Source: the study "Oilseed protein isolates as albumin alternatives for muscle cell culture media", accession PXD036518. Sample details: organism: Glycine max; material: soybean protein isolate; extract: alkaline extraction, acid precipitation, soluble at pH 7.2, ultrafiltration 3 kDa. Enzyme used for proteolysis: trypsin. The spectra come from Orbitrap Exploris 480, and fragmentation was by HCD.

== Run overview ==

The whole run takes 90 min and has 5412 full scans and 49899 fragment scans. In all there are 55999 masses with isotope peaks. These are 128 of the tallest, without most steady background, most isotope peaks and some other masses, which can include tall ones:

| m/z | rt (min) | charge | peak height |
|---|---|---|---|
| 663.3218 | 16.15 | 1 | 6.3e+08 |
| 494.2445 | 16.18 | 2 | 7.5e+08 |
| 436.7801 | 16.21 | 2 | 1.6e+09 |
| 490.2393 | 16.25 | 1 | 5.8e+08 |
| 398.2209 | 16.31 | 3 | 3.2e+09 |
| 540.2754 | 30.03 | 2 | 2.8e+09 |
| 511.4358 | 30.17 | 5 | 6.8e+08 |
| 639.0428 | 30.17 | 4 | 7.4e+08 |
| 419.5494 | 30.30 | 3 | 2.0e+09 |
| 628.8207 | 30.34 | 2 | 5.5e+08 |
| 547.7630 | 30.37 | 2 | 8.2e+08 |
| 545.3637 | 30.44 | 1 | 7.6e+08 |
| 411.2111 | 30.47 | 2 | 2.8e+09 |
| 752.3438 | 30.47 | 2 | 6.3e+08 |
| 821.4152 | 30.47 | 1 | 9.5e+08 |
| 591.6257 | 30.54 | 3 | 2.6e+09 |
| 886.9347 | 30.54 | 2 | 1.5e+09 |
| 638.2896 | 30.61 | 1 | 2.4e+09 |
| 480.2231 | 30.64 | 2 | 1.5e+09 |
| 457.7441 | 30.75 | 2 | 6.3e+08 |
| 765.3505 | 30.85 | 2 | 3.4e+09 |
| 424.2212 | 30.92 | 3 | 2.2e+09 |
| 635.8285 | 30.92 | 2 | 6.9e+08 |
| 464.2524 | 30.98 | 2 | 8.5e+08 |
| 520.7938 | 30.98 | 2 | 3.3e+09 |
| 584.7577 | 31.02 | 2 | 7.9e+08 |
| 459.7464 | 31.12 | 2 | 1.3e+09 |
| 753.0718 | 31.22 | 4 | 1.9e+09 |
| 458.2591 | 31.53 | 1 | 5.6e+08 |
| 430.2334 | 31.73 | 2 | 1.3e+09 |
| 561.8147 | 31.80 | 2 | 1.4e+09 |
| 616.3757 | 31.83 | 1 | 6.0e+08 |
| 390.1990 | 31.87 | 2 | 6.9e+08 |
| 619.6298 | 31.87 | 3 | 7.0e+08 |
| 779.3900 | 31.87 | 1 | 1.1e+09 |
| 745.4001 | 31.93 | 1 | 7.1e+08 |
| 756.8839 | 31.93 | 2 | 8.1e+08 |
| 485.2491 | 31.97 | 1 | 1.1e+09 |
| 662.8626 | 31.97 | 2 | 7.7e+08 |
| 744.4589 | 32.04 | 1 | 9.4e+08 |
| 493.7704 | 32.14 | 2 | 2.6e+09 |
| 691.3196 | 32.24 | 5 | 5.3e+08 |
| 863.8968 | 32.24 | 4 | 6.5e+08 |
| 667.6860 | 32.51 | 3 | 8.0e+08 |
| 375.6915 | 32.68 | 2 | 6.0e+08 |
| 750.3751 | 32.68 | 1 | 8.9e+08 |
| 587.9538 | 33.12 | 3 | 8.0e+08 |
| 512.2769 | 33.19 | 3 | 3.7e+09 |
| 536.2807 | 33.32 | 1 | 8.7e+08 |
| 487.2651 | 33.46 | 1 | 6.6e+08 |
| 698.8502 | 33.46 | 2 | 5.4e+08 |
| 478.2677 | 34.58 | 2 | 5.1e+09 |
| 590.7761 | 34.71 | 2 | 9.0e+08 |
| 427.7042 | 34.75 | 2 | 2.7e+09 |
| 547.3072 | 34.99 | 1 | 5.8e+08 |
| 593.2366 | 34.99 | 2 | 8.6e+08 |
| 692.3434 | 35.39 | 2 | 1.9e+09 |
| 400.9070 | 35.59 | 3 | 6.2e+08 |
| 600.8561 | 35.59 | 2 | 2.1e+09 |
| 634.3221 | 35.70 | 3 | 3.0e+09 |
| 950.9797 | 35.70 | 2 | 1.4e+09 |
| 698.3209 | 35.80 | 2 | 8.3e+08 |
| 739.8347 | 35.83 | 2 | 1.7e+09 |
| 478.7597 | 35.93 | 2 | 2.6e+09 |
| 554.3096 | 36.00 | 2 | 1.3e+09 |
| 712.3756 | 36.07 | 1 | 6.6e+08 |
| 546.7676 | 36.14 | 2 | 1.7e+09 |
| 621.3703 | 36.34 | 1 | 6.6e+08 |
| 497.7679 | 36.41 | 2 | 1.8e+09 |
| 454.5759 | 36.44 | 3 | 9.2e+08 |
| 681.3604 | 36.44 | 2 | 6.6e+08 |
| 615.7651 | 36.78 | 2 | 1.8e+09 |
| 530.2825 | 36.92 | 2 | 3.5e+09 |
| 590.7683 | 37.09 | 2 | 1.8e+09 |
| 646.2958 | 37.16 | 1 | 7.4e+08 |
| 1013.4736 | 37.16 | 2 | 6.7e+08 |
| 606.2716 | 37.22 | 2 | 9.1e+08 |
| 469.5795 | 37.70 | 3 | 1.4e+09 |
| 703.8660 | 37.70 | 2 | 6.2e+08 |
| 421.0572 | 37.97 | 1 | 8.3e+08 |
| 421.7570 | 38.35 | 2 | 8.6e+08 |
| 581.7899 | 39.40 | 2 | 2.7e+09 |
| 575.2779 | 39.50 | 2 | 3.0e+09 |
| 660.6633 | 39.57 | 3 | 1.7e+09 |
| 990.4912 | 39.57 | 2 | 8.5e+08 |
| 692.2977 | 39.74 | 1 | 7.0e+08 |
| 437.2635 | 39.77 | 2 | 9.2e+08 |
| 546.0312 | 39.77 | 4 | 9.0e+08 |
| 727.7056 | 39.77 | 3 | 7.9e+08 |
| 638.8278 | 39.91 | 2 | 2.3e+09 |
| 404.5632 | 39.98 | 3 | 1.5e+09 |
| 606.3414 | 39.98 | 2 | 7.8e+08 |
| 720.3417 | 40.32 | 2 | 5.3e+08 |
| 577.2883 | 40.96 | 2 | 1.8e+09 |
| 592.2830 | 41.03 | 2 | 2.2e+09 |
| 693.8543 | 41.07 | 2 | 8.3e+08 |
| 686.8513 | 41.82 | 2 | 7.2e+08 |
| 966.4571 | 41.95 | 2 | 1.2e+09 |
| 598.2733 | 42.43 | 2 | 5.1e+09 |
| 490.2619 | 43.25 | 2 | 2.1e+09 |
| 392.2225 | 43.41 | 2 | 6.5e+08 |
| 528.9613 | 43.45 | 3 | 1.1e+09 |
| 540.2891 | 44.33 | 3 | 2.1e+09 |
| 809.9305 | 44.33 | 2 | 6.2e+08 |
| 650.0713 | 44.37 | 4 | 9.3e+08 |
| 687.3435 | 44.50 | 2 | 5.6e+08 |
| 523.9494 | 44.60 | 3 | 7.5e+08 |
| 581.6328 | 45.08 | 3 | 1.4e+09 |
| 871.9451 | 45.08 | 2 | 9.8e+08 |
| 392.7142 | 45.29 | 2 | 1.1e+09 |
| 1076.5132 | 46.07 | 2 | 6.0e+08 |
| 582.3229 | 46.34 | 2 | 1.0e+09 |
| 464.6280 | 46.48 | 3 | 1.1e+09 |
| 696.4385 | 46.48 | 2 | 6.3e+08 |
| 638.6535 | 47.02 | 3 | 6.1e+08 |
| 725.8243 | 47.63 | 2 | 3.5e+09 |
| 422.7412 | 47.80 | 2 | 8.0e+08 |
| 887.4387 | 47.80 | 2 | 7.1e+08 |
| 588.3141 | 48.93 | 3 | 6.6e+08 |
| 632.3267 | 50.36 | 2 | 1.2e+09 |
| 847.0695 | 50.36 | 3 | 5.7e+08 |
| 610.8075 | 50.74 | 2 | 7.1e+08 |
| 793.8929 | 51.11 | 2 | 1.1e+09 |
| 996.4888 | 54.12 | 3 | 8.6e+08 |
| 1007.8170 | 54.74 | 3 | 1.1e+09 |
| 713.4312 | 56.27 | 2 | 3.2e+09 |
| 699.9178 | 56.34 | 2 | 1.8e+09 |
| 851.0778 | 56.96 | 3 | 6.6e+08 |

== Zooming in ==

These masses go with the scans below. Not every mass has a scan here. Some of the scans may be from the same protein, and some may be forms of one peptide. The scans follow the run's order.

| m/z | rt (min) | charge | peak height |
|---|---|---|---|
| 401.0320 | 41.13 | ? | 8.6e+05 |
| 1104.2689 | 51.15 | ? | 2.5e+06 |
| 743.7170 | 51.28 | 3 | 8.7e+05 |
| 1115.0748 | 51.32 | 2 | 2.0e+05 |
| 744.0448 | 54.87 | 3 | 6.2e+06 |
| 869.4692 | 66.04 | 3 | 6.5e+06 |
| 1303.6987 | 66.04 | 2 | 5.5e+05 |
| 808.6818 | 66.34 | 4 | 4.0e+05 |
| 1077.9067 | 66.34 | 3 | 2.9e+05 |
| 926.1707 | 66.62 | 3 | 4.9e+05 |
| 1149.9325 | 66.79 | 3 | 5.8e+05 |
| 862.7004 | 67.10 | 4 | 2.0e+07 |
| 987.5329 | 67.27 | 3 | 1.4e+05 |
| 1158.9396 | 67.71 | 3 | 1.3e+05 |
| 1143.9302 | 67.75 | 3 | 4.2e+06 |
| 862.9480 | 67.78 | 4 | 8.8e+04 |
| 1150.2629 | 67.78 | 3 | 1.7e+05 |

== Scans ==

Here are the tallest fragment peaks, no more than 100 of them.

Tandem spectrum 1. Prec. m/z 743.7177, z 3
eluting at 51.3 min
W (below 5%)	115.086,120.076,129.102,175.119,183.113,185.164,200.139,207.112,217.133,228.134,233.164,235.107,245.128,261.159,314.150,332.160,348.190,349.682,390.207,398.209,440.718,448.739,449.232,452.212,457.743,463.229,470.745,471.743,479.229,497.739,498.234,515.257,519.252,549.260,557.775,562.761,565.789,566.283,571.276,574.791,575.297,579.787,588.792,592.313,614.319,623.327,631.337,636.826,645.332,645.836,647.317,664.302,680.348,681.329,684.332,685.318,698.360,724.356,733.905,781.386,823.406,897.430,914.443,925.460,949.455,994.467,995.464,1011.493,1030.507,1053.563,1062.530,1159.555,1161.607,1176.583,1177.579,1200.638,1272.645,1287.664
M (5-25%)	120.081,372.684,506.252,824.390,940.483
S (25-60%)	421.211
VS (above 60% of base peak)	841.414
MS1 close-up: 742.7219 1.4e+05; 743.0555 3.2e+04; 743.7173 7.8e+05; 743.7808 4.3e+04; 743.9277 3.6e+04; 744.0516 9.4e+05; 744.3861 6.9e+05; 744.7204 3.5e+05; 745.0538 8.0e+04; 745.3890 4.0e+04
What it could be:
1. QVKNNNPFSFLVPPQESQR (confidence 0.99)
Protein: Glycinin G2 (GY2, P04405)
Matched peaks:
841.414	y7
421.211	y7²⁺
940.483	y8
120.081	imm. F
372.684	y6²⁺
506.252	b9-H2O²⁺
824.390	y7-NH3
314.150	int. PFS-H2O
579.787	b10-H2O²⁺
217.133	int. PF-CO
1053.563	y9
681.329	b6-NH3
698.360	b6
1287.664	y11
200.139	a2
636.826	b11-NH3²⁺
515.257	b9²⁺
588.792	b10²⁺
1200.638	y10
332.160	int. PFS
390.207	y3
245.128	int. PF
175.119	y1
207.112	int. FS-CO
592.313	y10-NH3²⁺
235.107	int. FS
1159.555	b10-NH3
471.743	b8²⁺
228.134	b2
680.348	b6-H2O
1177.579	b10 iso1
519.252	y4
1011.493	b9-H2O
645.836	b11²⁺ iso1
1176.583	b10
348.190	int. SFL
479.229	int. PFSF
647.317	y5
261.159	int. FL
463.229	b8-NH3²⁺
645.332	b11²⁺
349.682	b6²⁺
925.460	b8-NH3
398.209	b7²⁺
452.212	int. PPQE
233.164	int. FL-CO
1272.645	b11-NH3
470.745	y8²⁺

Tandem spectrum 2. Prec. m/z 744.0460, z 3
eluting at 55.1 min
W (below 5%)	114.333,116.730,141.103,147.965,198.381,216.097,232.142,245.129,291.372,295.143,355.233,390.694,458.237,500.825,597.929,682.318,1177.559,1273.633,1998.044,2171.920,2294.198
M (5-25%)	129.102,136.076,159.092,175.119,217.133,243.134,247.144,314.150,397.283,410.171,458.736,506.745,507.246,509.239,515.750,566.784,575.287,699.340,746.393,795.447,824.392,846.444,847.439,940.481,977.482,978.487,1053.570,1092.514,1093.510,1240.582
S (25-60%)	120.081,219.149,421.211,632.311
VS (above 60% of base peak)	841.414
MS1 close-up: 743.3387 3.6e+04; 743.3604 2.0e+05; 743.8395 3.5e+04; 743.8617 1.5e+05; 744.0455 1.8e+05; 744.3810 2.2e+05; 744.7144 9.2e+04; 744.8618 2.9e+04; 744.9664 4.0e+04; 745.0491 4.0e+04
What it could be:
1. QVKNNN[+0.9840]PFSFLVPPQESQR (confidence 0.30)
2. QVKN[+0.9840]NNPFSFLVPPQESQR (confidence 0.30)
3. QVKNN[+0.9840]NPFSFLVPPQESQR (confidence 0.25)
4. Q[+0.9840]VKNNNPFSFLVPPQESQR (confidence 0.05)
Too few site-determining ions to place the modification firmly.
Protein: Glycinin G2 (GY2, P04405)
Matched peaks (best match):
841.414	y7
120.081	imm. F
421.211	y7²⁺
847.439	b15-H2O²⁺
940.481	y8
699.340	b6
217.133	int. PF-CO
506.745	b9-H2O²⁺
175.119	y1
824.392	y7-NH3
1053.570	y9
515.750	b9²⁺
1177.559	b10
682.318	b6-NH3
245.129	int. PF
216.097	int. SQ

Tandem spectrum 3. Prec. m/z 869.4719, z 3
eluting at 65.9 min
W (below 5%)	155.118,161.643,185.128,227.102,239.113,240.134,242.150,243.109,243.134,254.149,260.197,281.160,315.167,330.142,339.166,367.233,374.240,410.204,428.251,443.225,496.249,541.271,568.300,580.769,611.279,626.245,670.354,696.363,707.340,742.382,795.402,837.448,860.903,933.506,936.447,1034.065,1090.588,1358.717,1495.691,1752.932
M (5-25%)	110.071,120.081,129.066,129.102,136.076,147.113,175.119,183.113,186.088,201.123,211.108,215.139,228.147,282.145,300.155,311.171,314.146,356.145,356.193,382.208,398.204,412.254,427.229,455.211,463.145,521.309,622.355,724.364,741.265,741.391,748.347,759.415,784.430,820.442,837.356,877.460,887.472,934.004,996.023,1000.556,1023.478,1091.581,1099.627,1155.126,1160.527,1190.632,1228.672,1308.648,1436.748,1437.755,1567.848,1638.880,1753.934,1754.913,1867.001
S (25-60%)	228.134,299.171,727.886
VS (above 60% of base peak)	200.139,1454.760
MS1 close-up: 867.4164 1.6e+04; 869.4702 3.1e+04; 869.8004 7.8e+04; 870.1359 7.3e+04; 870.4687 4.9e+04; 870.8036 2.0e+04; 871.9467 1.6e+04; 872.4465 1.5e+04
What it could be:
1. NLAGANSLLNALPEEVIQHTFNLK (confidence 0.99)
Protein: Glycinin G2 (GY2, P04405)
Matched peaks:
1454.760	y12
200.139	a2
228.134	b2
727.886	y12²⁺
299.171	b3
1567.848	y13
887.472	y7
120.081	imm. F
759.415	y6
784.430	y13²⁺
1000.556	y8
147.113	y1
183.113	int. SL-H2O
110.071	imm. H
356.145	int. PEE
201.123	int. SL
282.145	b3-NH3
741.391	b8
129.102	y1-H2O
622.355	y5
211.108	b2-NH3
314.146	int. AGAN
1638.880	y14
1099.627	y9
427.229	b5
356.193	b4
412.254	int. LLNA
186.088	int. AN
1228.672	y10
724.364	b8-NH3
129.066	int. AG
455.211	int. PEEV
521.309	y4
1436.748	y12-H2O
374.240	y3
260.197	y2
330.142	int. GANS
541.271	b6
410.204	b5-NH3
243.109	int. GAN
339.166	b4-NH3
742.382	y6-NH3
837.448	b9-NH3
611.279	b7-NH3
568.300	int. PEEVI
239.113	int. HT
1090.588	y19²⁺
227.102	int. PE
315.167	int. NSL
670.354	y11-H2O²⁺
281.160	b3-H2O
933.506	y16²⁺
185.128	int. LA
1752.932	y15
242.150	int. IQ
428.251	int. NSLL

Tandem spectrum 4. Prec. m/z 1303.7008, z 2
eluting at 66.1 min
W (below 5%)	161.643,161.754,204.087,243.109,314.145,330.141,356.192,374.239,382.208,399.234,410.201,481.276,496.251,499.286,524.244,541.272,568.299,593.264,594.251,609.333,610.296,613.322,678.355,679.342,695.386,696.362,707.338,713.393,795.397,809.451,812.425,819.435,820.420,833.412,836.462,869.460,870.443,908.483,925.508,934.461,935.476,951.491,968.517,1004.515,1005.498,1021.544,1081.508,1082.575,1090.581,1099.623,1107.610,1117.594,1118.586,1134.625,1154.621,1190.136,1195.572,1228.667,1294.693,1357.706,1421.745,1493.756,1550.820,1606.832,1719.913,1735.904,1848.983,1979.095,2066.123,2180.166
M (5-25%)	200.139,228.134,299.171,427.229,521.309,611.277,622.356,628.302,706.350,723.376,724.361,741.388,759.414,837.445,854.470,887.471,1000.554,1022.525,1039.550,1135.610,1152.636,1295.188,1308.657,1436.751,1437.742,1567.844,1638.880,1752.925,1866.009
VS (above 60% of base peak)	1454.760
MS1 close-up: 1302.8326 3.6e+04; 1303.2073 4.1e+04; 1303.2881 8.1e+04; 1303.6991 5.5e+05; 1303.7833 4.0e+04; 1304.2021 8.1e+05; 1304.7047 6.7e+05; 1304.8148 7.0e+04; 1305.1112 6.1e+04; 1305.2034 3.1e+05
Same neutral mass as scan 3, in a different charge state and at about the same time. The peaks in common include that scan's y8, y9, y10, y12, y13, y14, y15 and y19²⁺.
What it could be:
1. NLAGANSLLNALPEEVIQHTFNLK (confidence 0.99)
Protein: Glycinin G2 (GY2, P04405)
Matched peaks:
1454.760	y12
1567.844	y13
1752.925	y15
1039.550	b11
759.414	y6
1866.009	y16
1638.880	y14
741.388	b8
724.361	b8-NH3
887.471	y7
1295.188	parent-NH3²⁺
228.134	b2
1022.525	b11-NH3
1437.742	y12-NH3
1000.554	y8
837.445	b9-NH3
628.302	b7
622.356	y5
1152.636	b12
854.470	b9
1436.751	y12-H2O
1135.610	b12-NH3
299.171	b3
723.376	b8-H2O
427.229	b5
611.277	b7-NH3
200.139	a2
521.309	y4
1099.623	y9
374.239	y3
541.272	b6
1228.667	y10
1735.904	y15-NH3
968.517	b10
1979.095	y17
356.192	b4
1190.136	y22²⁺
951.491	b10-NH3
713.393	a8
1021.544	b11-H2O
870.443	y7-NH3
410.201	b5-NH3
2066.123	y18
524.244	b6-NH3
1848.983	y16-NH3
314.145	int. AGAN
1154.621	y21²⁺
610.296	b7-H2O
1550.820	y13-NH3
1606.832	b16
1090.581	y19²⁺
1357.706	y11
1294.693	parent-H2O²⁺
836.462	b9-H2O
1117.594	y20-NH3²⁺
869.460	y7-H2O
399.234	a5
1134.625	b12-H2O
1719.913	b17
2180.166	y19
568.299	int. PEEVI
243.109	int. GAN
330.141	int. GANS

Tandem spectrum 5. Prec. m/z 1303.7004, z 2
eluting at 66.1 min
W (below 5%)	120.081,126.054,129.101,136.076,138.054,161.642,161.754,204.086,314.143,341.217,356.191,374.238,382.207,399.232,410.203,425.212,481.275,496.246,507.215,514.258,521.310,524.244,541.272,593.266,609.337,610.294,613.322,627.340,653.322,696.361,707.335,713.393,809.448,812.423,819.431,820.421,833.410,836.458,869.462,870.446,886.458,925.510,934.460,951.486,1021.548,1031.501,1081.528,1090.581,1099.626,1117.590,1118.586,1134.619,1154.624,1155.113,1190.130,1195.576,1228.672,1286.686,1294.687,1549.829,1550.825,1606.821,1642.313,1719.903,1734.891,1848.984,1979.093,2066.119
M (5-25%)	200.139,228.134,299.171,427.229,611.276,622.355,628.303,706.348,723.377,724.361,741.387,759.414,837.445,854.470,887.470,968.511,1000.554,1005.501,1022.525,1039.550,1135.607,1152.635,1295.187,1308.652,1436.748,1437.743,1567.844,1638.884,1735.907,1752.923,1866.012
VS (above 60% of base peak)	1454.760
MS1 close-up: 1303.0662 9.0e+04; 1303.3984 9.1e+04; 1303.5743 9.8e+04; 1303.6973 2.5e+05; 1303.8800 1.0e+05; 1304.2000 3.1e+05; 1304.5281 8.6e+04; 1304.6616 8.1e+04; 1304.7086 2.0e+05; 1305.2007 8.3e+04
Same precursor as scan 4 and at about the same time. Recurring here: that scan's y14, y15, y16, y17, y18, y19²⁺, y21²⁺ and y22²⁺.
What it could be:
1. NLAGANSLLNALPEEVIQHTFNLK (confidence 0.99)
Protein: Glycinin G2 (GY2, P04405)
Matched peaks:
1454.760	y12
1567.844	y13
1752.923	y15
1039.550	b11
759.414	y6
1866.012	y16
1638.884	y14
1022.525	b11-NH3
724.361	b8-NH3
228.134	b2
887.470	y7
741.387	b8
837.445	b9-NH3
1000.554	y8
628.303	b7
622.355	y5
1295.187	parent-NH3²⁺
854.470	b9
1437.743	y12-NH3
1135.607	b12-NH3
1436.748	y12-H2O
723.377	b8-H2O
1152.635	b12
611.276	b7-NH3
299.171	b3
427.229	b5
200.139	a2
968.511	b10
1735.907	y15-NH3
1099.626	y9
1228.672	y10
541.272	b6
870.446	y7-NH3
120.081	imm. F
524.244	b6-NH3
356.191	b4
521.310	y4
410.203	b5-NH3
713.393	a8
374.238	y3
1979.093	y17
1090.581	y19²⁺
951.486	b10-NH3
2066.119	y18
314.143	int. AGAN
1848.984	y16-NH3
836.458	b9-H2O
1021.548	b11-H2O
1294.687	parent-H2O²⁺
610.294	b7-H2O
129.101	y1-H2O
1550.825	y13-NH3
1134.619	b12-H2O
869.462	y7-H2O
1549.829	y13-H2O
399.232	a5
1154.624	y21²⁺
341.217	int. LLN
1117.590	y20-NH3²⁺
1190.130	y22²⁺

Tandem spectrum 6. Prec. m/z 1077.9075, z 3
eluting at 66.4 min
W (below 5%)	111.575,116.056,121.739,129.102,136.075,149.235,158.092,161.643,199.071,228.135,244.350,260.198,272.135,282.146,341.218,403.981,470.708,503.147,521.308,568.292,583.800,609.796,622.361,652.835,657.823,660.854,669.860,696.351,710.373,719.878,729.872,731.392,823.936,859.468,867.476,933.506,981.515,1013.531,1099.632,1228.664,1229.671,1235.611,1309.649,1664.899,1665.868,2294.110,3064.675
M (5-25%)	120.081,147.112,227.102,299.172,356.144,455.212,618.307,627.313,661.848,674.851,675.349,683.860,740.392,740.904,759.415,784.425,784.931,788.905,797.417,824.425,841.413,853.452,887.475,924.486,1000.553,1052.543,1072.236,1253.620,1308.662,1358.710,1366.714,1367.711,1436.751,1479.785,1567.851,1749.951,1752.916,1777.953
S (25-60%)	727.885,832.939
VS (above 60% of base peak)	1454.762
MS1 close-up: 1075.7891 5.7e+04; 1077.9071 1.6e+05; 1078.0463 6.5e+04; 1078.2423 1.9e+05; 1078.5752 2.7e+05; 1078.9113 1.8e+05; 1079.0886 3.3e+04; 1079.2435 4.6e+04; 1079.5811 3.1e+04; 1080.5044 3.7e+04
Relative to scan 3, this peptide measures about 625.31 Da heavier. The peaks in common include scan 3's y9, y10, y12, y12²⁺, y13, y13²⁺, y15 and y16²⁺. Moved by the same mass: that scan's b2 to 853.452 (b8 here), b3 to 924.486 (b9 here), b4 to 981.515 (b10 here), b5 to 1052.543 (b11 here), b8 to 1366.714 (b14 here).
What it could be:
1. DRPSIGNLAGANSLLNALPEEVIQHTFNLK (confidence 0.99)
Protein: Glycinin G2 (GY2, P04405)
Matched peaks:
1454.762	y12
832.939	b17²⁺
727.885	y12²⁺
627.313	b13²⁺
618.307	b13-H2O²⁺
1777.953	b18
924.486	b9
759.415	y6
1567.851	y13
1479.785	b15
1367.711	b14 iso1
1052.543	b11
740.392	b15²⁺
1366.714	b14
1000.553	y8
683.860	b14²⁺
853.452	b8
1436.751	y12-H2O
824.425	b17-NH3²⁺
797.417	b16²⁺
455.212	int. PEEV
120.081	imm. F
887.475	y7
675.349	b14-NH3²⁺
1749.951	a18
784.931	y13²⁺ iso1
1253.620	b13
227.102	int. PE
299.172	int. NLA
356.144	int. PEE
147.112	y1
788.905	b16-NH3²⁺
674.851	b14-H2O²⁺
1752.916	y15
1072.236	parent-NH3³⁺
784.425	y13²⁺
1229.671	y10 iso1
1235.611	b13-H2O
341.218	int. LLN
521.308	y4
272.135	b2
731.392	b15-H2O²⁺
981.515	b10
129.102	y1-H2O
1664.899	b17
583.800	b12²⁺
228.135	int. NL
696.351	int. PEEVIQ
1099.632	y9
1228.664	y10
933.506	y16²⁺
823.936	b17-H2O²⁺
622.361	y5
260.198	y2

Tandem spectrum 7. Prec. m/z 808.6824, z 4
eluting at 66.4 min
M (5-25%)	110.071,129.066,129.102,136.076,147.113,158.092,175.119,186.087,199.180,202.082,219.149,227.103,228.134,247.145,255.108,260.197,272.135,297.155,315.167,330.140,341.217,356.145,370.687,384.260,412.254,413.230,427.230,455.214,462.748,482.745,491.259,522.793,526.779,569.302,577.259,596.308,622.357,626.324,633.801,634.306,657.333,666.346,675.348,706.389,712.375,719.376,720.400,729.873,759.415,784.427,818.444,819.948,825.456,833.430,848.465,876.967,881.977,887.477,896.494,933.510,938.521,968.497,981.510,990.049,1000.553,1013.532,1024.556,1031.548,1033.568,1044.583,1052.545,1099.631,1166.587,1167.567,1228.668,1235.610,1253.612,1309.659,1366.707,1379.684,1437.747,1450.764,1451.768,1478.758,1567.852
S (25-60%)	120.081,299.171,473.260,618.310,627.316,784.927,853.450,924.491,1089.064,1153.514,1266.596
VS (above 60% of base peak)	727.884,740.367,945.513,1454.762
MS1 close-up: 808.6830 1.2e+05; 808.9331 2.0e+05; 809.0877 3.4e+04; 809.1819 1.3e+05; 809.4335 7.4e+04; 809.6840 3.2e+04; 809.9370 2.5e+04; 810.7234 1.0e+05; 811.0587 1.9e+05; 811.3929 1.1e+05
The same neutral mass as scan 6, at another charge and at about the same time. Shared peaks include that scan's y8, y9, y10, y12, y12²⁺, y13, y13²⁺ and y16²⁺.
What it could be:
1. DRPSIGNLAGANSLLNALPEEVIQHTFNLK (confidence 0.99)
Protein: Glycinin G2 (GY2, P04405)
Matched peaks:
1454.762	y12
727.884	y12²⁺
740.367	b7
299.171	int. NLA
924.491	b9
120.081	imm. F
853.450	b8
618.310	b13-H2O²⁺
627.316	b13²⁺
784.927	y13²⁺ iso1
933.510	y16²⁺
876.967	y15²⁺
462.748	b9²⁺
427.230	b8²⁺
784.427	y13²⁺
186.087	int. AN
981.510	b10
1052.545	b11
228.134	int. NL
759.415	y6
1000.553	y8
825.456	a8
370.687	b7²⁺
147.113	y1
887.477	y7
356.145	int. PEE
412.254	int. LLNA
491.259	b10²⁺
202.082	int. NS
1567.852	y13
719.376	y12-NH3²⁺
455.214	int. PEEV
819.948	y14²⁺
626.324	b6
622.357	y5
526.779	b11²⁺
129.066	int. AG
1166.587	b12
990.049	y17²⁺
1235.610	b13-H2O
227.103	int. PE
1024.556	y18-H2O²⁺
129.102	y1-H2O
1437.747	y12-NH3
569.302	b5
110.071	imm. H
482.745	b10-NH3²⁺
896.494	a9
1366.707	b14
1228.668	y10
675.348	b14-NH3²⁺
1099.631	y9
1253.612	b13
158.092	int. AN-CO
341.217	int. LLN
330.140	int. GANS
1033.568	y18²⁺
255.108	b2-NH3
297.155	int. NSL-H2O
712.375	a7
260.197	y2
315.167	int. NSL
272.135	b2

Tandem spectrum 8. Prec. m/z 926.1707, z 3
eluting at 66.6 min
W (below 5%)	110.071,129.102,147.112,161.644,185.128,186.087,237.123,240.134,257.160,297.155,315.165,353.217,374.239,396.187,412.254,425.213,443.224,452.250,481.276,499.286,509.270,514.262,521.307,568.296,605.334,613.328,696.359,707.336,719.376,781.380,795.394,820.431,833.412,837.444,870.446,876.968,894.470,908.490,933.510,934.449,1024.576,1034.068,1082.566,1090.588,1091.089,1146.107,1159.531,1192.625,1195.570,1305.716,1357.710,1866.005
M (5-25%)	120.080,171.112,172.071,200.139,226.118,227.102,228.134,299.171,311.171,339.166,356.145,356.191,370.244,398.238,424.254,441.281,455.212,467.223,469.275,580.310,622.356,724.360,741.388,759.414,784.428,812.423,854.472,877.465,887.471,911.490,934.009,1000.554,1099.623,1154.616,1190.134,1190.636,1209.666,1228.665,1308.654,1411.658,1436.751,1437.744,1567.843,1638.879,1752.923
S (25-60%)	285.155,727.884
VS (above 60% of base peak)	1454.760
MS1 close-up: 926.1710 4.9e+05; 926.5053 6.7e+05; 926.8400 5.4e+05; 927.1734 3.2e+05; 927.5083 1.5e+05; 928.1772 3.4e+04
Against scan 3, this peptide measures about 170.10 Da heavier. Recurring here: that scan's y12, y12²⁺, y13, y13²⁺, y14, y15, y16²⁺ and y19²⁺. Moved by the same mass: scan 3's b2 to 398.238 (b4 here), b3 to 469.275 (b5 here), b8 to 911.490 (b10 here).
What it could be:
1. IGNLAGANSLLNALPEEVIQHTFNLK (confidence 0.99)
Protein: Glycinin G2 (GY2, P04405)
Matched peaks:
1454.760	y12
285.155	b3
727.884	y12²⁺
356.191	int. GNLA
370.244	a4
759.414	y6
1567.843	y13
887.471	y7
299.171	int. NLA
1000.554	y8
1190.636	y22²⁺ iso1
228.134	int. NL
1437.744	y12-NH3
356.145	int. PEE
469.275	b5
398.238	b4
622.356	y5
1154.616	y21²⁺
120.080	imm. F
1752.923	y15
172.071	int. GN
1209.666	b13
171.112	b2
200.139	int. NL-CO
1099.623	y9
1190.134	y22²⁺
1436.751	y12-H2O
934.009	y16²⁺ iso1
877.465	y15²⁺ iso1
1228.665	y10
911.490	b10
1638.879	y14
227.102	int. PE
784.428	y13²⁺
455.212	int. PEEV
441.281	a5
580.310	b7-NH3
257.160	a3
1091.089	y19²⁺ iso1
870.446	y7-NH3
452.250	b5-NH3
147.112	y1
1192.625	b13-NH3
129.102	y1-H2O
1866.005	y16
374.239	y3
605.334	y5-NH3
412.254	int. LLNA
186.087	int. AN
1024.576	b11
1146.107	y21-NH3²⁺
696.359	int. PEEVIQ
521.307	y4
894.470	b10-NH3
933.510	y16²⁺
876.968	y15²⁺
315.165	int. NSL
1357.710	y11
185.128	int. LA
297.155	int. NSL-H2O
568.296	int. PEEVI
110.071	imm. H
781.380	b9-NH3
719.376	y12-NH3²⁺
1305.716	b14-NH3
1090.588	y19²⁺
509.270	b6-NH3

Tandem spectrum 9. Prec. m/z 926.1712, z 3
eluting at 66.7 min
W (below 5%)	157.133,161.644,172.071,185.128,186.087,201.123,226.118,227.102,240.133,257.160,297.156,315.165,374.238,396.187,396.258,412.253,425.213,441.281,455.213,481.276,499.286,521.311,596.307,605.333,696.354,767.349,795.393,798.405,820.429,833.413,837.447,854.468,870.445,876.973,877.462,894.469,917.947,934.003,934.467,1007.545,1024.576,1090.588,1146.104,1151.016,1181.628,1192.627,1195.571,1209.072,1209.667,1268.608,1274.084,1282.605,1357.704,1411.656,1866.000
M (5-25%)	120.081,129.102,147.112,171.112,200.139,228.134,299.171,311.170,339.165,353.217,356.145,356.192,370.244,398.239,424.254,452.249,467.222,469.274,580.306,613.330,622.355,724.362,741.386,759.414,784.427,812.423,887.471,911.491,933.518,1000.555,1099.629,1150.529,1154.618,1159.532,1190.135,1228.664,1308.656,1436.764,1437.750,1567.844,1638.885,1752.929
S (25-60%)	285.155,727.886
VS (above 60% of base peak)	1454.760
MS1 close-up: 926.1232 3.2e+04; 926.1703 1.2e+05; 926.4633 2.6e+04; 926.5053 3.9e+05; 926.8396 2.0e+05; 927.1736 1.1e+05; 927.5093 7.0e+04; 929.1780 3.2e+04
The same precursor as scan 8 and at about the same time. Recurring here: that scan's y14, y15, y15²⁺, y16, y16²⁺, y19²⁺, y21²⁺ and y22²⁺.
What it could be:
1. IGNLAGANSLLNALPEEVIQHTFNLK (confidence 0.99)
Protein: Glycinin G2 (GY2, P04405)
Matched peaks:
1454.760	y12
285.155	b3
727.886	y12²⁺
356.192	int. GNLA
120.081	imm. F
370.244	a4
1567.844	y13
759.414	y6
887.471	y7
299.171	int. NLA
1000.555	y8
228.134	int. NL
1437.750	y12-NH3
356.145	int. PEE
1154.618	y21²⁺
469.274	b5
622.355	y5
1190.135	y22²⁺
1752.929	y15
200.139	int. NL-CO
1638.885	y14
171.112	b2
398.239	b4
1436.764	y12-H2O
1228.664	y10
129.102	y1-H2O
1099.629	y9
452.249	b5-NH3
933.518	y16²⁺
784.427	y13²⁺
911.491	b10
580.306	b7-NH3
147.112	y1
1192.627	b13-NH3
227.102	int. PE
1209.667	b13
870.445	y7-NH3
172.071	int. GN
1181.628	y22-NH3²⁺
1146.104	y21-NH3²⁺
455.213	int. PEEV
521.311	y4
894.469	b10-NH3
1024.576	b11
605.333	y5-NH3
876.973	y15²⁺
297.156	int. NSL-H2O
374.238	y3
441.281	a5
257.160	a3
1357.704	y11
1866.000	y16
1007.545	b11-NH3
412.253	int. LLNA
696.354	int. PEEVIQ
185.128	int. LA
186.087	int. AN
798.405	b9
315.165	int. NSL
1090.588	y19²⁺
201.123	int. SL
157.133	int. LA-CO

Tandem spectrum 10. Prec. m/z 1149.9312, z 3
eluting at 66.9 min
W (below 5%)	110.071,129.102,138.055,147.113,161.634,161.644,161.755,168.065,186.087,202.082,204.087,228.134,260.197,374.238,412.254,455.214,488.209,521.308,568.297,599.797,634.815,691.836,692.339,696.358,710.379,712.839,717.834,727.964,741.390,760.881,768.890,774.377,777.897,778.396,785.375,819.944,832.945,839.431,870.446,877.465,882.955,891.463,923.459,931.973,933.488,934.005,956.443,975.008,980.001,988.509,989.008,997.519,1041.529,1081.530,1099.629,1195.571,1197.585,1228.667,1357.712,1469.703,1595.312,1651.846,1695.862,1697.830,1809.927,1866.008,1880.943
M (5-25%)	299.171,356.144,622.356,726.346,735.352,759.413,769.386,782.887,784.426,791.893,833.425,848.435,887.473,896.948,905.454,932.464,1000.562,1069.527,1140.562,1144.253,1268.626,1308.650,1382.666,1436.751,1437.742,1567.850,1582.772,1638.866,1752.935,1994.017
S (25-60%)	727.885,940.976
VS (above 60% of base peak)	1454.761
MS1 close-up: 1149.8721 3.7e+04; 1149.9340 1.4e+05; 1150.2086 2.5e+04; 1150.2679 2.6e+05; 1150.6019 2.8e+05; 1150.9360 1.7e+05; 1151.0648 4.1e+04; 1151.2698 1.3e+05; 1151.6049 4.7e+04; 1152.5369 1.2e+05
Against scan 6, this peptide measures about 216.07 Da heavier. Recurring here: that scan's y8, y9, y10, y12, y12²⁺, y13, y13²⁺ and y15. Shifted by that mass: that scan's b2 to 488.209 (b4 here), b8 to 1069.527 (b10 here), b9 to 1140.562 (b11 here), b10 to 1197.585 (b12 here), b11 to 1268.626 (b13 here).
What it could be:
1. TN[+0.9840]DRPSIGNLAGANSLLNALPEEVIQHTFNLK (confidence 0.95)
Protein: Glycinin G2 (GY2, P04405)
Matched peaks:
1454.761	y12
940.976	b19²⁺
727.885	y12²⁺
735.352	b15²⁺
1140.562	b11
759.413	y6
726.346	b15-H2O²⁺
1567.850	y13
782.887	b16-H2O²⁺
887.473	y7
848.435	b17²⁺
932.464	b19-NH3²⁺
1437.742	y12-NH3
1000.562	y8
905.454	b18²⁺
791.893	b16²⁺
299.171	int. NLA
1752.935	y15
1069.527	b10
1436.751	y12-H2O
1144.253	parent-NH3³⁺
1994.017	b20
784.426	y13²⁺
1268.626	b13
1382.666	b14
622.356	y5
1582.772	b16
896.948	b18-NH3²⁺
356.144	int. PEE
1099.629	y9
455.214	int. PEEV
488.209	b4
1695.862	b17
956.443	b9
1228.667	y10
1197.585	b12
521.308	y4
1357.712	y11
785.375	b7
989.008	b20-NH3²⁺
1880.943	b19
839.431	b17-H2O²⁺
870.446	y7-NH3
260.197	y2
692.339	b14²⁺ iso1
997.519	b20²⁺
1866.008	y16
186.087	int. AN
147.113	y1
110.071	imm. H
228.134	int. NL
374.238	y3
691.836	b14²⁺
931.973	b19-H2O²⁺
202.082	int. NS
988.509	b20-H2O²⁺
412.254	int. LLNA
634.815	b13²⁺
129.102	y1-H2O
568.297	int. PEEVI
1469.703	b15
696.358	int. PEEVIQ
819.944	y14²⁺
1041.529	a10

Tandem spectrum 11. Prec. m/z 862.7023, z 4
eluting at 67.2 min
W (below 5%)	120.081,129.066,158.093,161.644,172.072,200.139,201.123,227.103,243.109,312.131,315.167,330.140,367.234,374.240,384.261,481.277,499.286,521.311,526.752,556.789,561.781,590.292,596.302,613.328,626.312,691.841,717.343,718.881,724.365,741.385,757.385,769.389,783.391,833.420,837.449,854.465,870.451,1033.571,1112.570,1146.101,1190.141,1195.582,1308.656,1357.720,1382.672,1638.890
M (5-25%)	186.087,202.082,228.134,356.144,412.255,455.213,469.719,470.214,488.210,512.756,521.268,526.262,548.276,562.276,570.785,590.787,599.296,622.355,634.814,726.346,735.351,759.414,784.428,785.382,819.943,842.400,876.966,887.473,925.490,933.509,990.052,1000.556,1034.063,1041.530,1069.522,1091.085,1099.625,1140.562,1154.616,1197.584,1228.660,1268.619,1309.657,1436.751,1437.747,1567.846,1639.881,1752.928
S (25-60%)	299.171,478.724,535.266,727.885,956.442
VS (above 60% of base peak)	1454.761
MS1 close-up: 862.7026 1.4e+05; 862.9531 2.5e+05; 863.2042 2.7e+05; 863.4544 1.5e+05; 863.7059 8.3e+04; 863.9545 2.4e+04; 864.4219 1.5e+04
The same neutral mass as scan 10, in a different charge state and at about the same time. Shared peaks include that scan's y10, y11, y12, y12²⁺, y13, y13²⁺, y14²⁺ and y15.
What it could be:
1. TN[+0.9840]DRPSIGNLAGANSLLNALPEEVIQHTFNLK (confidence 0.95)
Protein: Glycinin G2 (GY2, P04405)
Matched peaks:
1454.761	y12
727.885	y12²⁺
956.442	b9
299.171	int. NLA
478.724	b9²⁺
535.266	b10²⁺
1140.562	b11
784.428	y13²⁺
933.509	y16²⁺
1069.522	b10
735.351	b15²⁺
876.966	y15²⁺
726.346	b15-H2O²⁺
599.296	b12²⁺
759.414	y6
1000.556	y8
1567.846	y13
1268.619	b13
887.473	y7
186.087	int. AN
1154.616	y21²⁺
228.134	int. NL
1197.584	b12
819.943	y14²⁺
1437.747	y12-NH3
412.255	int. LLNA
622.355	y5
842.400	b8
470.214	b9-NH3²⁺
570.785	b11²⁺
785.382	b7
634.814	b13²⁺
1041.530	a10
990.052	y17²⁺
1436.751	y12-H2O
356.144	int. PEE
590.787	b12-NH3²⁺
202.082	int. NS
562.276	b11-NH3²⁺
526.262	b10-H2O²⁺
455.213	int. PEEV
1034.063	y18²⁺ iso1
1639.881	y14 iso1
469.719	b9-H2O²⁺
1752.928	y15
1099.625	y9
1228.660	y10
488.210	b4
1146.101	y21-NH3²⁺
1638.890	y14
330.140	int. GANS
315.167	int. NSL
521.311	y4
120.081	imm. F
526.752	b10-NH3²⁺
718.881	y12-H2O²⁺
561.781	b11-H2O²⁺
129.066	int. AG
158.093	int. AN-CO
870.451	y7-NH3
227.103	int. PE
590.292	b12-H2O²⁺
691.841	b14²⁺
201.123	int. SI
1357.720	y11
1190.141	y22²⁺
374.240	y3
1112.570	a11
757.385	a7
172.072	int. GN
243.109	int. GAN
200.139	int. NL-CO
1033.571	y18²⁺
1382.672	b14

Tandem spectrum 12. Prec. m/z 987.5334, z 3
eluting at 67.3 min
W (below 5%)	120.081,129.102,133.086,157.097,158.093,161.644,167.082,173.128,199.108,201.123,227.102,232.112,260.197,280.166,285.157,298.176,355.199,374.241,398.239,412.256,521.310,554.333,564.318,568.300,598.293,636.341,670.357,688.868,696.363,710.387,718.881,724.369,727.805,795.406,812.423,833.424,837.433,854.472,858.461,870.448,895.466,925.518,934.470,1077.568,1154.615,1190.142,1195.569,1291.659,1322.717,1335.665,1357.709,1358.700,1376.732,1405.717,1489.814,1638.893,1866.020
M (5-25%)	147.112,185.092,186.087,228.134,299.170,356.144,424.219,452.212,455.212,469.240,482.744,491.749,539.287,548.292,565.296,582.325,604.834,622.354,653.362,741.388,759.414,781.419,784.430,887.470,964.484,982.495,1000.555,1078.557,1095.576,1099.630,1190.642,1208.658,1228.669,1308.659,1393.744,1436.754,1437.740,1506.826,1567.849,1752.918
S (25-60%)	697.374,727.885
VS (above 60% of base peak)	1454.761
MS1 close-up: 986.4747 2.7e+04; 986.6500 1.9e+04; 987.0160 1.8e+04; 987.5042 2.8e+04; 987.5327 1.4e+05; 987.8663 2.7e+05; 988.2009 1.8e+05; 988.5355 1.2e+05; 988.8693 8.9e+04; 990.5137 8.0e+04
Compared with scan 9, the neutral mass is about 184.09 Da heavier. Recurring here: that scan's y12²⁺, y13, y13²⁺, y14, y15, y16, y21²⁺ and y22²⁺. Moved by the same mass: that scan's b2 to 355.199 (b4 here), b3 to 469.240 (b5 here), b4 to 582.325 (b6 here), b5 to 653.362 (b7 here), b9 to 982.495 (b11 here).
What it could be:
1. PSIGNLAGANSLLNALPEEVIQHTFNLK (confidence 0.99)
Protein: Glycinin G2 (GY2, P04405)
Matched peaks:
1454.761	y12
727.885	y12²⁺
1095.576	b12
759.414	y6
982.495	b11
1000.555	y8
582.325	b6
887.470	y7
653.362	b7
356.144	int. PEE
185.092	b2
1437.740	y12-NH3
1567.849	y13
299.170	int. NLA
1393.744	b15
1208.658	b13
1436.754	y12-H2O
469.240	b5
1506.826	b16
455.212	int. PEEV
622.354	y5
1099.630	y9
186.087	int. AN
784.430	y13²⁺
781.419	b9
964.484	b11-H2O
1190.642	b13-H2O
1078.557	b12-NH3
1752.918	y15
147.112	y1
1228.669	y10
565.296	b6-NH3
452.212	b5-NH3
228.134	int. NL
1357.709	y11
1154.615	y21²⁺
1077.568	b12-H2O
227.102	int. PE
554.333	a6
895.466	b10
870.448	y7-NH3
280.166	b3-H2O
120.081	imm. F
1638.893	y14
167.082	b2-H2O
1376.732	b15-NH3
374.241	y3
636.341	b7-NH3
129.102	y1-H2O
412.256	int. LLNA
1489.814	b16-NH3
521.310	y4
260.197	y2
718.881	y12-H2O²⁺
355.199	b4
1322.717	b14
285.157	int. IGN
670.357	y11-H2O²⁺
568.300	int. PEEVI
158.093	int. AN-CO
564.318	b6-H2O
1190.142	y22²⁺
199.108	int. PE-CO
1866.020	y16
710.387	b8
298.176	b3
157.097	a2
398.239	int. IGNL
173.128	int. SI-CO
201.123	int. SI

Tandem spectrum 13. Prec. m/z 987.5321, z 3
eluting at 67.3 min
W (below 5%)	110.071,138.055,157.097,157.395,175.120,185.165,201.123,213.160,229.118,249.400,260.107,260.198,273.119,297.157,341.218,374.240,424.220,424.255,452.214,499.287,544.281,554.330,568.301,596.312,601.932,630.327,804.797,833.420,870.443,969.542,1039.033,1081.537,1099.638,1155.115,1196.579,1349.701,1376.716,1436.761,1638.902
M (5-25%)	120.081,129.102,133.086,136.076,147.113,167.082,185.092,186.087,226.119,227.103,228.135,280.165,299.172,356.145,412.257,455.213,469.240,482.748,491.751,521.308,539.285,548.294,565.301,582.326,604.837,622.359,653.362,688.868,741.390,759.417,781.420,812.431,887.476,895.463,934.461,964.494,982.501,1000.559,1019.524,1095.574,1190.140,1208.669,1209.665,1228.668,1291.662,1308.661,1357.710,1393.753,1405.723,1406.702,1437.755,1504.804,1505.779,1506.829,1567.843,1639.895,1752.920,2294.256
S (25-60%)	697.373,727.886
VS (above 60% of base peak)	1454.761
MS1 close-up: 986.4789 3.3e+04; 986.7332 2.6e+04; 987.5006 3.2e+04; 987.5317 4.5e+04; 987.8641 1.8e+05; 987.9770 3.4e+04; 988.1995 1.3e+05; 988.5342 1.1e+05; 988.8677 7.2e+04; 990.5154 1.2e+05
The same precursor as scan 12 and at about the same time. Recurring here: scan 12's y10, y11, y12, y12²⁺, y13, y14, y15 and y22²⁺.
What it could be:
1. PSIGNLAGANSLLNALPEEVIQHTFNLK (confidence 0.99)
Protein: Glycinin G2 (GY2, P04405)
Matched peaks:
1454.761	y12
727.886	y12²⁺
1095.574	b12
759.417	y6
982.501	b11
120.081	imm. F
1000.559	y8
887.476	y7
228.135	int. NL
1437.755	y12-NH3
469.240	b5
455.213	int. PEEV
299.172	int. NLA
582.326	b6
653.362	b7
1228.668	y10
147.113	y1
622.359	y5
227.103	int. PE
129.102	y1-H2O
1393.753	b15
1567.843	y13
895.463	b10
185.092	b2
1752.920	y15
964.494	b11-H2O
1209.665	b13 iso1
186.087	int. AN
1208.669	b13
1506.829	b16
1357.710	y11
565.301	b6-NH3
1190.140	y22²⁺
1639.895	y14 iso1
521.308	y4
412.257	int. LLNA
280.165	b3-H2O
781.420	b9
356.145	int. PEE
167.082	b2-H2O
452.214	b5-NH3
870.443	y7-NH3
110.071	imm. H
554.330	a6
1436.761	y12-H2O
1099.638	y9
157.097	a2
1376.716	b15-NH3
341.218	int. LLN
213.160	int. VI
201.123	int. SI
1638.902	y14
260.198	y2
185.165	int. VI-CO
374.240	y3
229.118	int. EV
273.119	int. ANS
568.301	int. PEEVI

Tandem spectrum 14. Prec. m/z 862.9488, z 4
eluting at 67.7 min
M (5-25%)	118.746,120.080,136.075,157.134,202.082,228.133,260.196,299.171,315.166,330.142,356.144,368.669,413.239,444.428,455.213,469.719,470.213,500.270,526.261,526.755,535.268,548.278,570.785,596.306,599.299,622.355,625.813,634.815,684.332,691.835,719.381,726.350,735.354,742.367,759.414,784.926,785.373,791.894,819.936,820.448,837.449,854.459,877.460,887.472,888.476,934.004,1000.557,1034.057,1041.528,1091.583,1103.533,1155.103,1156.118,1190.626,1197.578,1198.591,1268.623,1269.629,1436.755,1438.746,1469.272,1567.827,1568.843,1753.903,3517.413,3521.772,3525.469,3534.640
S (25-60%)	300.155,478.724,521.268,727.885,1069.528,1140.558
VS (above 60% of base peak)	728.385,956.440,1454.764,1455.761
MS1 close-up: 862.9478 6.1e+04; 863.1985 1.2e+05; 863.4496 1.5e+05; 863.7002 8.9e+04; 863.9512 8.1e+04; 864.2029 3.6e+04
Against scan 11, the neutral mass is about 0.99 Da heavier. The peaks in common include that scan's b15²⁺, y5, y6, y7, y8, y12, y12²⁺ and y14²⁺. Shifted by that mass, divided by the ion's charge: that scan's y15 to 1753.903, y15²⁺ to 877.460, y16²⁺ to 934.004, y18²⁺ to 1034.057, y21²⁺ to 1155.103.
What it could be:
1. TN[+0.9840]DRPSIGNLAGANSLLN[+0.9840]ALPEEVIQHTFNLK (confidence 0.85)
Protein: Glycinin G2 (GY2, P04405)
Matched peaks:
1455.761	y12 iso1
1454.764	y12
728.385	y12²⁺ iso1
956.440	b9
727.885	y12²⁺
478.724	b9²⁺
1140.558	b11
300.155	int. LN[+0.9840]A
1069.528	b10
535.268	b10²⁺
759.414	y6
877.460	y15²⁺
1000.557	y8
735.354	b15²⁺
356.144	int. PEE
934.004	y16²⁺
470.213	b9-NH3²⁺
726.350	b15-H2O²⁺
599.299	b12²⁺
1269.629	b13 iso1
1268.623	b13
785.373	b7
691.835	b14²⁺
1034.057	y18²⁺
1155.103	y21²⁺
299.171	int. NLA
1198.591	b12 iso1
202.082	int. NS
1197.578	b12
622.355	y5
455.213	int. PEEV
260.196	y2
526.755	b10-NH3²⁺
634.815	b13²⁺
1041.528	a10
413.239	int. LLN[+0.9840]A
526.261	b10-H2O²⁺
570.785	b11²⁺
1753.903	y15
888.476	y7 iso1
887.472	y7
315.166	int. NSL
330.142	int. GANS
228.133	int. NL
625.813	b13-H2O²⁺
1190.626	y22²⁺
469.719	b9-H2O²⁺
120.080	imm. F
819.936	y14²⁺
1436.755	y12-H2O
791.894	b16²⁺

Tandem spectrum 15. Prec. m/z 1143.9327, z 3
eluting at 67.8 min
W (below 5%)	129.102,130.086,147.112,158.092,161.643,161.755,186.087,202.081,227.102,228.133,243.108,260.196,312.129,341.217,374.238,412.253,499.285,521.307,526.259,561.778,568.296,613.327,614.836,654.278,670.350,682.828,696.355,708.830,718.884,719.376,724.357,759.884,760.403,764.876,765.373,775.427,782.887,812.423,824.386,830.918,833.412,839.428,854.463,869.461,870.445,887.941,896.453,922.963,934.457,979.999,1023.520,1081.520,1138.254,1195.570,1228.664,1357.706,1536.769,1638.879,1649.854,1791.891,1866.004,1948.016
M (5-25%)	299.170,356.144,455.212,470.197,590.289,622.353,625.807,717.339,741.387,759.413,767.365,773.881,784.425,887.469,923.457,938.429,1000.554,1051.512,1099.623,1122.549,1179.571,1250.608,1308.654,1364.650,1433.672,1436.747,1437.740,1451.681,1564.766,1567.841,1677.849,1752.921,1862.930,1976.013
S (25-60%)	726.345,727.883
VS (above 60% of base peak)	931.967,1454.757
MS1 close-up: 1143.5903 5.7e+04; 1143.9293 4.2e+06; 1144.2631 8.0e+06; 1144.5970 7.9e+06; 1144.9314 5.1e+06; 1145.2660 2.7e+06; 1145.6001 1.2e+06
Compared with scan 10, this peptide measures about 18.00 Da lighter. Recurring here: scan 10's y10, y11, y12, y12²⁺, y13, y13²⁺, y15 and y16. Moved by the same mass: scan 10's b7 to 767.365, b9 to 938.429, b10 to 1051.512, b11 to 1122.549, b12 to 1179.571.
What it could be:
1. TN[-17.0265]DRPSIGNLAGANSLLNALPEEVIQHTFNLK (confidence 0.70)
Protein: Glycinin G2 (GY2, P04405), if the peptide is right
Matched peaks:
1454.757	y12
931.967	b19²⁺
727.883	y12²⁺
726.345	b15²⁺
1122.549	b11
717.339	b15-H2O²⁺
1051.512	b10
1250.608	b13
1564.766	b16
759.413	y6
1976.013	b20
773.881	b16-H2O²⁺
1567.841	y13
1451.681	b15
767.365	b7
1000.554	y8
470.197	b4
299.170	int. NLA
887.469	y7
923.457	b19-NH3²⁺
1437.740	y12-NH3
1364.650	b14
1179.571	b12
1677.849	b17
1752.921	y15
1433.672	b15-H2O
938.429	b9
784.425	y13²⁺
356.144	int. PEE
622.353	y5
1436.747	y12-H2O
455.212	int. PEEV
1862.930	b19
1099.623	y9
590.289	b12²⁺
625.807	b13²⁺
1638.879	y14
186.087	int. AN
228.133	int. NL
1228.664	y10
147.112	y1
227.102	int. PE
1357.706	y11
782.887	b16²⁺
922.963	b19-H2O²⁺
521.307	y4
374.238	y3
839.428	b17²⁺
561.778	b11²⁺
1138.254	parent-NH3³⁺
526.259	b10²⁺
870.445	y7-NH3
568.296	int. PEEVI
1866.004	y16
682.828	b14²⁺
719.376	y12-NH3²⁺
1948.016	a20
887.941	b18-NH3²⁺
696.355	int. PEEVIQ
260.196	y2
1023.520	a10
412.253	int. LLNA
158.092	int. AN-CO
1791.891	b18
824.386	b8
130.086	y1-NH3
1536.769	a16
202.081	int. NS
718.884	y12-H2O²⁺
670.350	y11-H2O²⁺
614.836	y10²⁺
341.217	int. LLN
830.918	b17-NH3²⁺
243.108	int. GAN
654.278	b6
979.999	b20-NH3²⁺
129.102	y1-H2O
896.453	b18²⁺
775.427	y13-H2O²⁺
869.461	y7-H2O
1649.854	a17

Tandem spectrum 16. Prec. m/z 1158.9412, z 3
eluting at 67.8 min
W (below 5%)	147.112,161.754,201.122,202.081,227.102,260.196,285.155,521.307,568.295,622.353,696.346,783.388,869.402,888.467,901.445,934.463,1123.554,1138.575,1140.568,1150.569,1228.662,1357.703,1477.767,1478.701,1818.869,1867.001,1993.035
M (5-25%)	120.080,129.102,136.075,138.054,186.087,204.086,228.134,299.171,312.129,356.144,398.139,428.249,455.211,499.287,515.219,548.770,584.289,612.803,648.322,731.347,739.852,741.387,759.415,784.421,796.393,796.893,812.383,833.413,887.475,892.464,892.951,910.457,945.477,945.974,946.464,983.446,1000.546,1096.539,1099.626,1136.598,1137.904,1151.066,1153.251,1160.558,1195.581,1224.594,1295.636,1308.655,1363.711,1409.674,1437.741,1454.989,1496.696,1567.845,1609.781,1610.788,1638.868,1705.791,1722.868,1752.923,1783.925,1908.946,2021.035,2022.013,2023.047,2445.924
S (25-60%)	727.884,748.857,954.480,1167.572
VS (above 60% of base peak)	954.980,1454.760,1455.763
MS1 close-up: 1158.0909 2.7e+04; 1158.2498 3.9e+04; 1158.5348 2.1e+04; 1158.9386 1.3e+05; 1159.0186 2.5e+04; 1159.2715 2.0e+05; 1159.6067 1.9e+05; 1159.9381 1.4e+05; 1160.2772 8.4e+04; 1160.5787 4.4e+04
What it could be:
1. [+27.9949]-TNDRPSIGNLAGANSLLNALPEEVIQHTFNLK (confidence 0.40)
2. T[+27.9949]NDRPSIGNLAGANSLLNALPEEVIQHTFNLK (confidence 0.40)
Too few site-determining ions to place the modification firmly.
Protein: Glycinin G2 (GY2, P04405), if the peptide is right
Matched peaks (best match):
1455.763	y12 iso1
1454.760	y12
954.980	b19²⁺ iso1
954.480	b19²⁺
727.884	y12²⁺
748.857	b15²⁺
1167.572	b11
739.852	b15-H2O²⁺
1567.845	y13
1295.636	b13
1096.539	b10
759.415	y6
515.219	b4
1610.788	b16 iso1
299.171	int. NLA
812.383	b7
796.893	b16-NH3²⁺
945.974	b19-NH3²⁺
796.393	b16-H2O²⁺
983.446	b9
887.475	y7
1609.781	b16
648.322	b13²⁺
1752.923	y15
784.421	y13²⁺
356.144	int. PEE
1437.741	y12-NH3
1000.546	y8
2021.035	b20
945.477	b19-H2O²⁺
1409.674	b14
1496.696	b15
548.770	b10²⁺
1224.594	b12
584.289	b11²⁺
129.102	y1-H2O
1638.868	y14
1722.868	b17
455.211	int. PEEV
186.087	int. AN
1099.626	y9
228.134	int. NL
612.803	b12²⁺
428.249	int. NSLL
1153.251	parent-NH3³⁺
120.080	imm. F
910.457	b18-NH3²⁺
521.307	y4
260.196	y2
202.081	int. NS
622.353	y5
568.295	int. PEEVI
201.122	int. SI
285.155	int. IGN
1478.701	b15-H2O
1357.703	y11
1228.662	y10
227.102	int. PE
1993.035	a20
869.402	b8
1477.767	b28²⁺
147.112	y1

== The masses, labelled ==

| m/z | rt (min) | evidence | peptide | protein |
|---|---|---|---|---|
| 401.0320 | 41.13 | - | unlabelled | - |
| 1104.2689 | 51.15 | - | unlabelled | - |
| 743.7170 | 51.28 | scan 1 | QVKNNNPFSFLVPPQESQR | GY2 |
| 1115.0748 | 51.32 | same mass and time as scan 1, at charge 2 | QVKNNNPFSFLVPPQESQR | GY2 |
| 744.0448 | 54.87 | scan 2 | QVKNNN[+0.9840]PFSFLVPPQESQR (site uncertain) | GY2 |
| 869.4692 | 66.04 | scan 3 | NLAGANSLLNALPEEVIQHTFNLK | GY2 |
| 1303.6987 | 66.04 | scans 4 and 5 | NLAGANSLLNALPEEVIQHTFNLK | GY2 |
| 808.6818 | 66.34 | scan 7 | DRPSIGNLAGANSLLNALPEEVIQHTFNLK | GY2 |
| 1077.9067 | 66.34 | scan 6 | DRPSIGNLAGANSLLNALPEEVIQHTFNLK | GY2 |
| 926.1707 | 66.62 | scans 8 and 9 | IGNLAGANSLLNALPEEVIQHTFNLK | GY2 |
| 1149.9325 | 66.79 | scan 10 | TN[+0.9840]DRPSIGNLAGANSLLNALPEEVIQHTFNLK | GY2 |
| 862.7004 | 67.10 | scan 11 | TN[+0.9840]DRPSIGNLAGANSLLNALPEEVIQHTFNLK | GY2 |
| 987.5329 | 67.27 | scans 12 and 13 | PSIGNLAGANSLLNALPEEVIQHTFNLK | GY2 |
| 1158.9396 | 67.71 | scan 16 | [+27.9949]-TNDRPSIGNLAGANSLLNALPEEVIQHTFNLK (only a guess) | GY2, if the peptide is right |
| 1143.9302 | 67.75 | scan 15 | TN[-17.0265]DRPSIGNLAGANSLLNALPEEVIQHTFNLK (uncertain) | GY2, if the peptide is right |
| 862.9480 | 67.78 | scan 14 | TN[+0.9840]DRPSIGNLAGANSLLN[+0.9840]ALPEEVIQHTFNLK | GY2 |
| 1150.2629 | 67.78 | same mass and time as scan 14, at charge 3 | TN[+0.9840]DRPSIGNLAGANSLLN[+0.9840]ALPEEVIQHTFNLK | GY2 |

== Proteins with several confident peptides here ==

- Scans 1, 2, 3, 4, 5, 6, 7, 8, 9, 10, 11, 12, 13 and 14: 6 peptides of Glycinin G2 (GY2, P04405). These scans cover residues 426-457 and 463-481 of its 485 residues. Scans 15 and 16 may belong here too.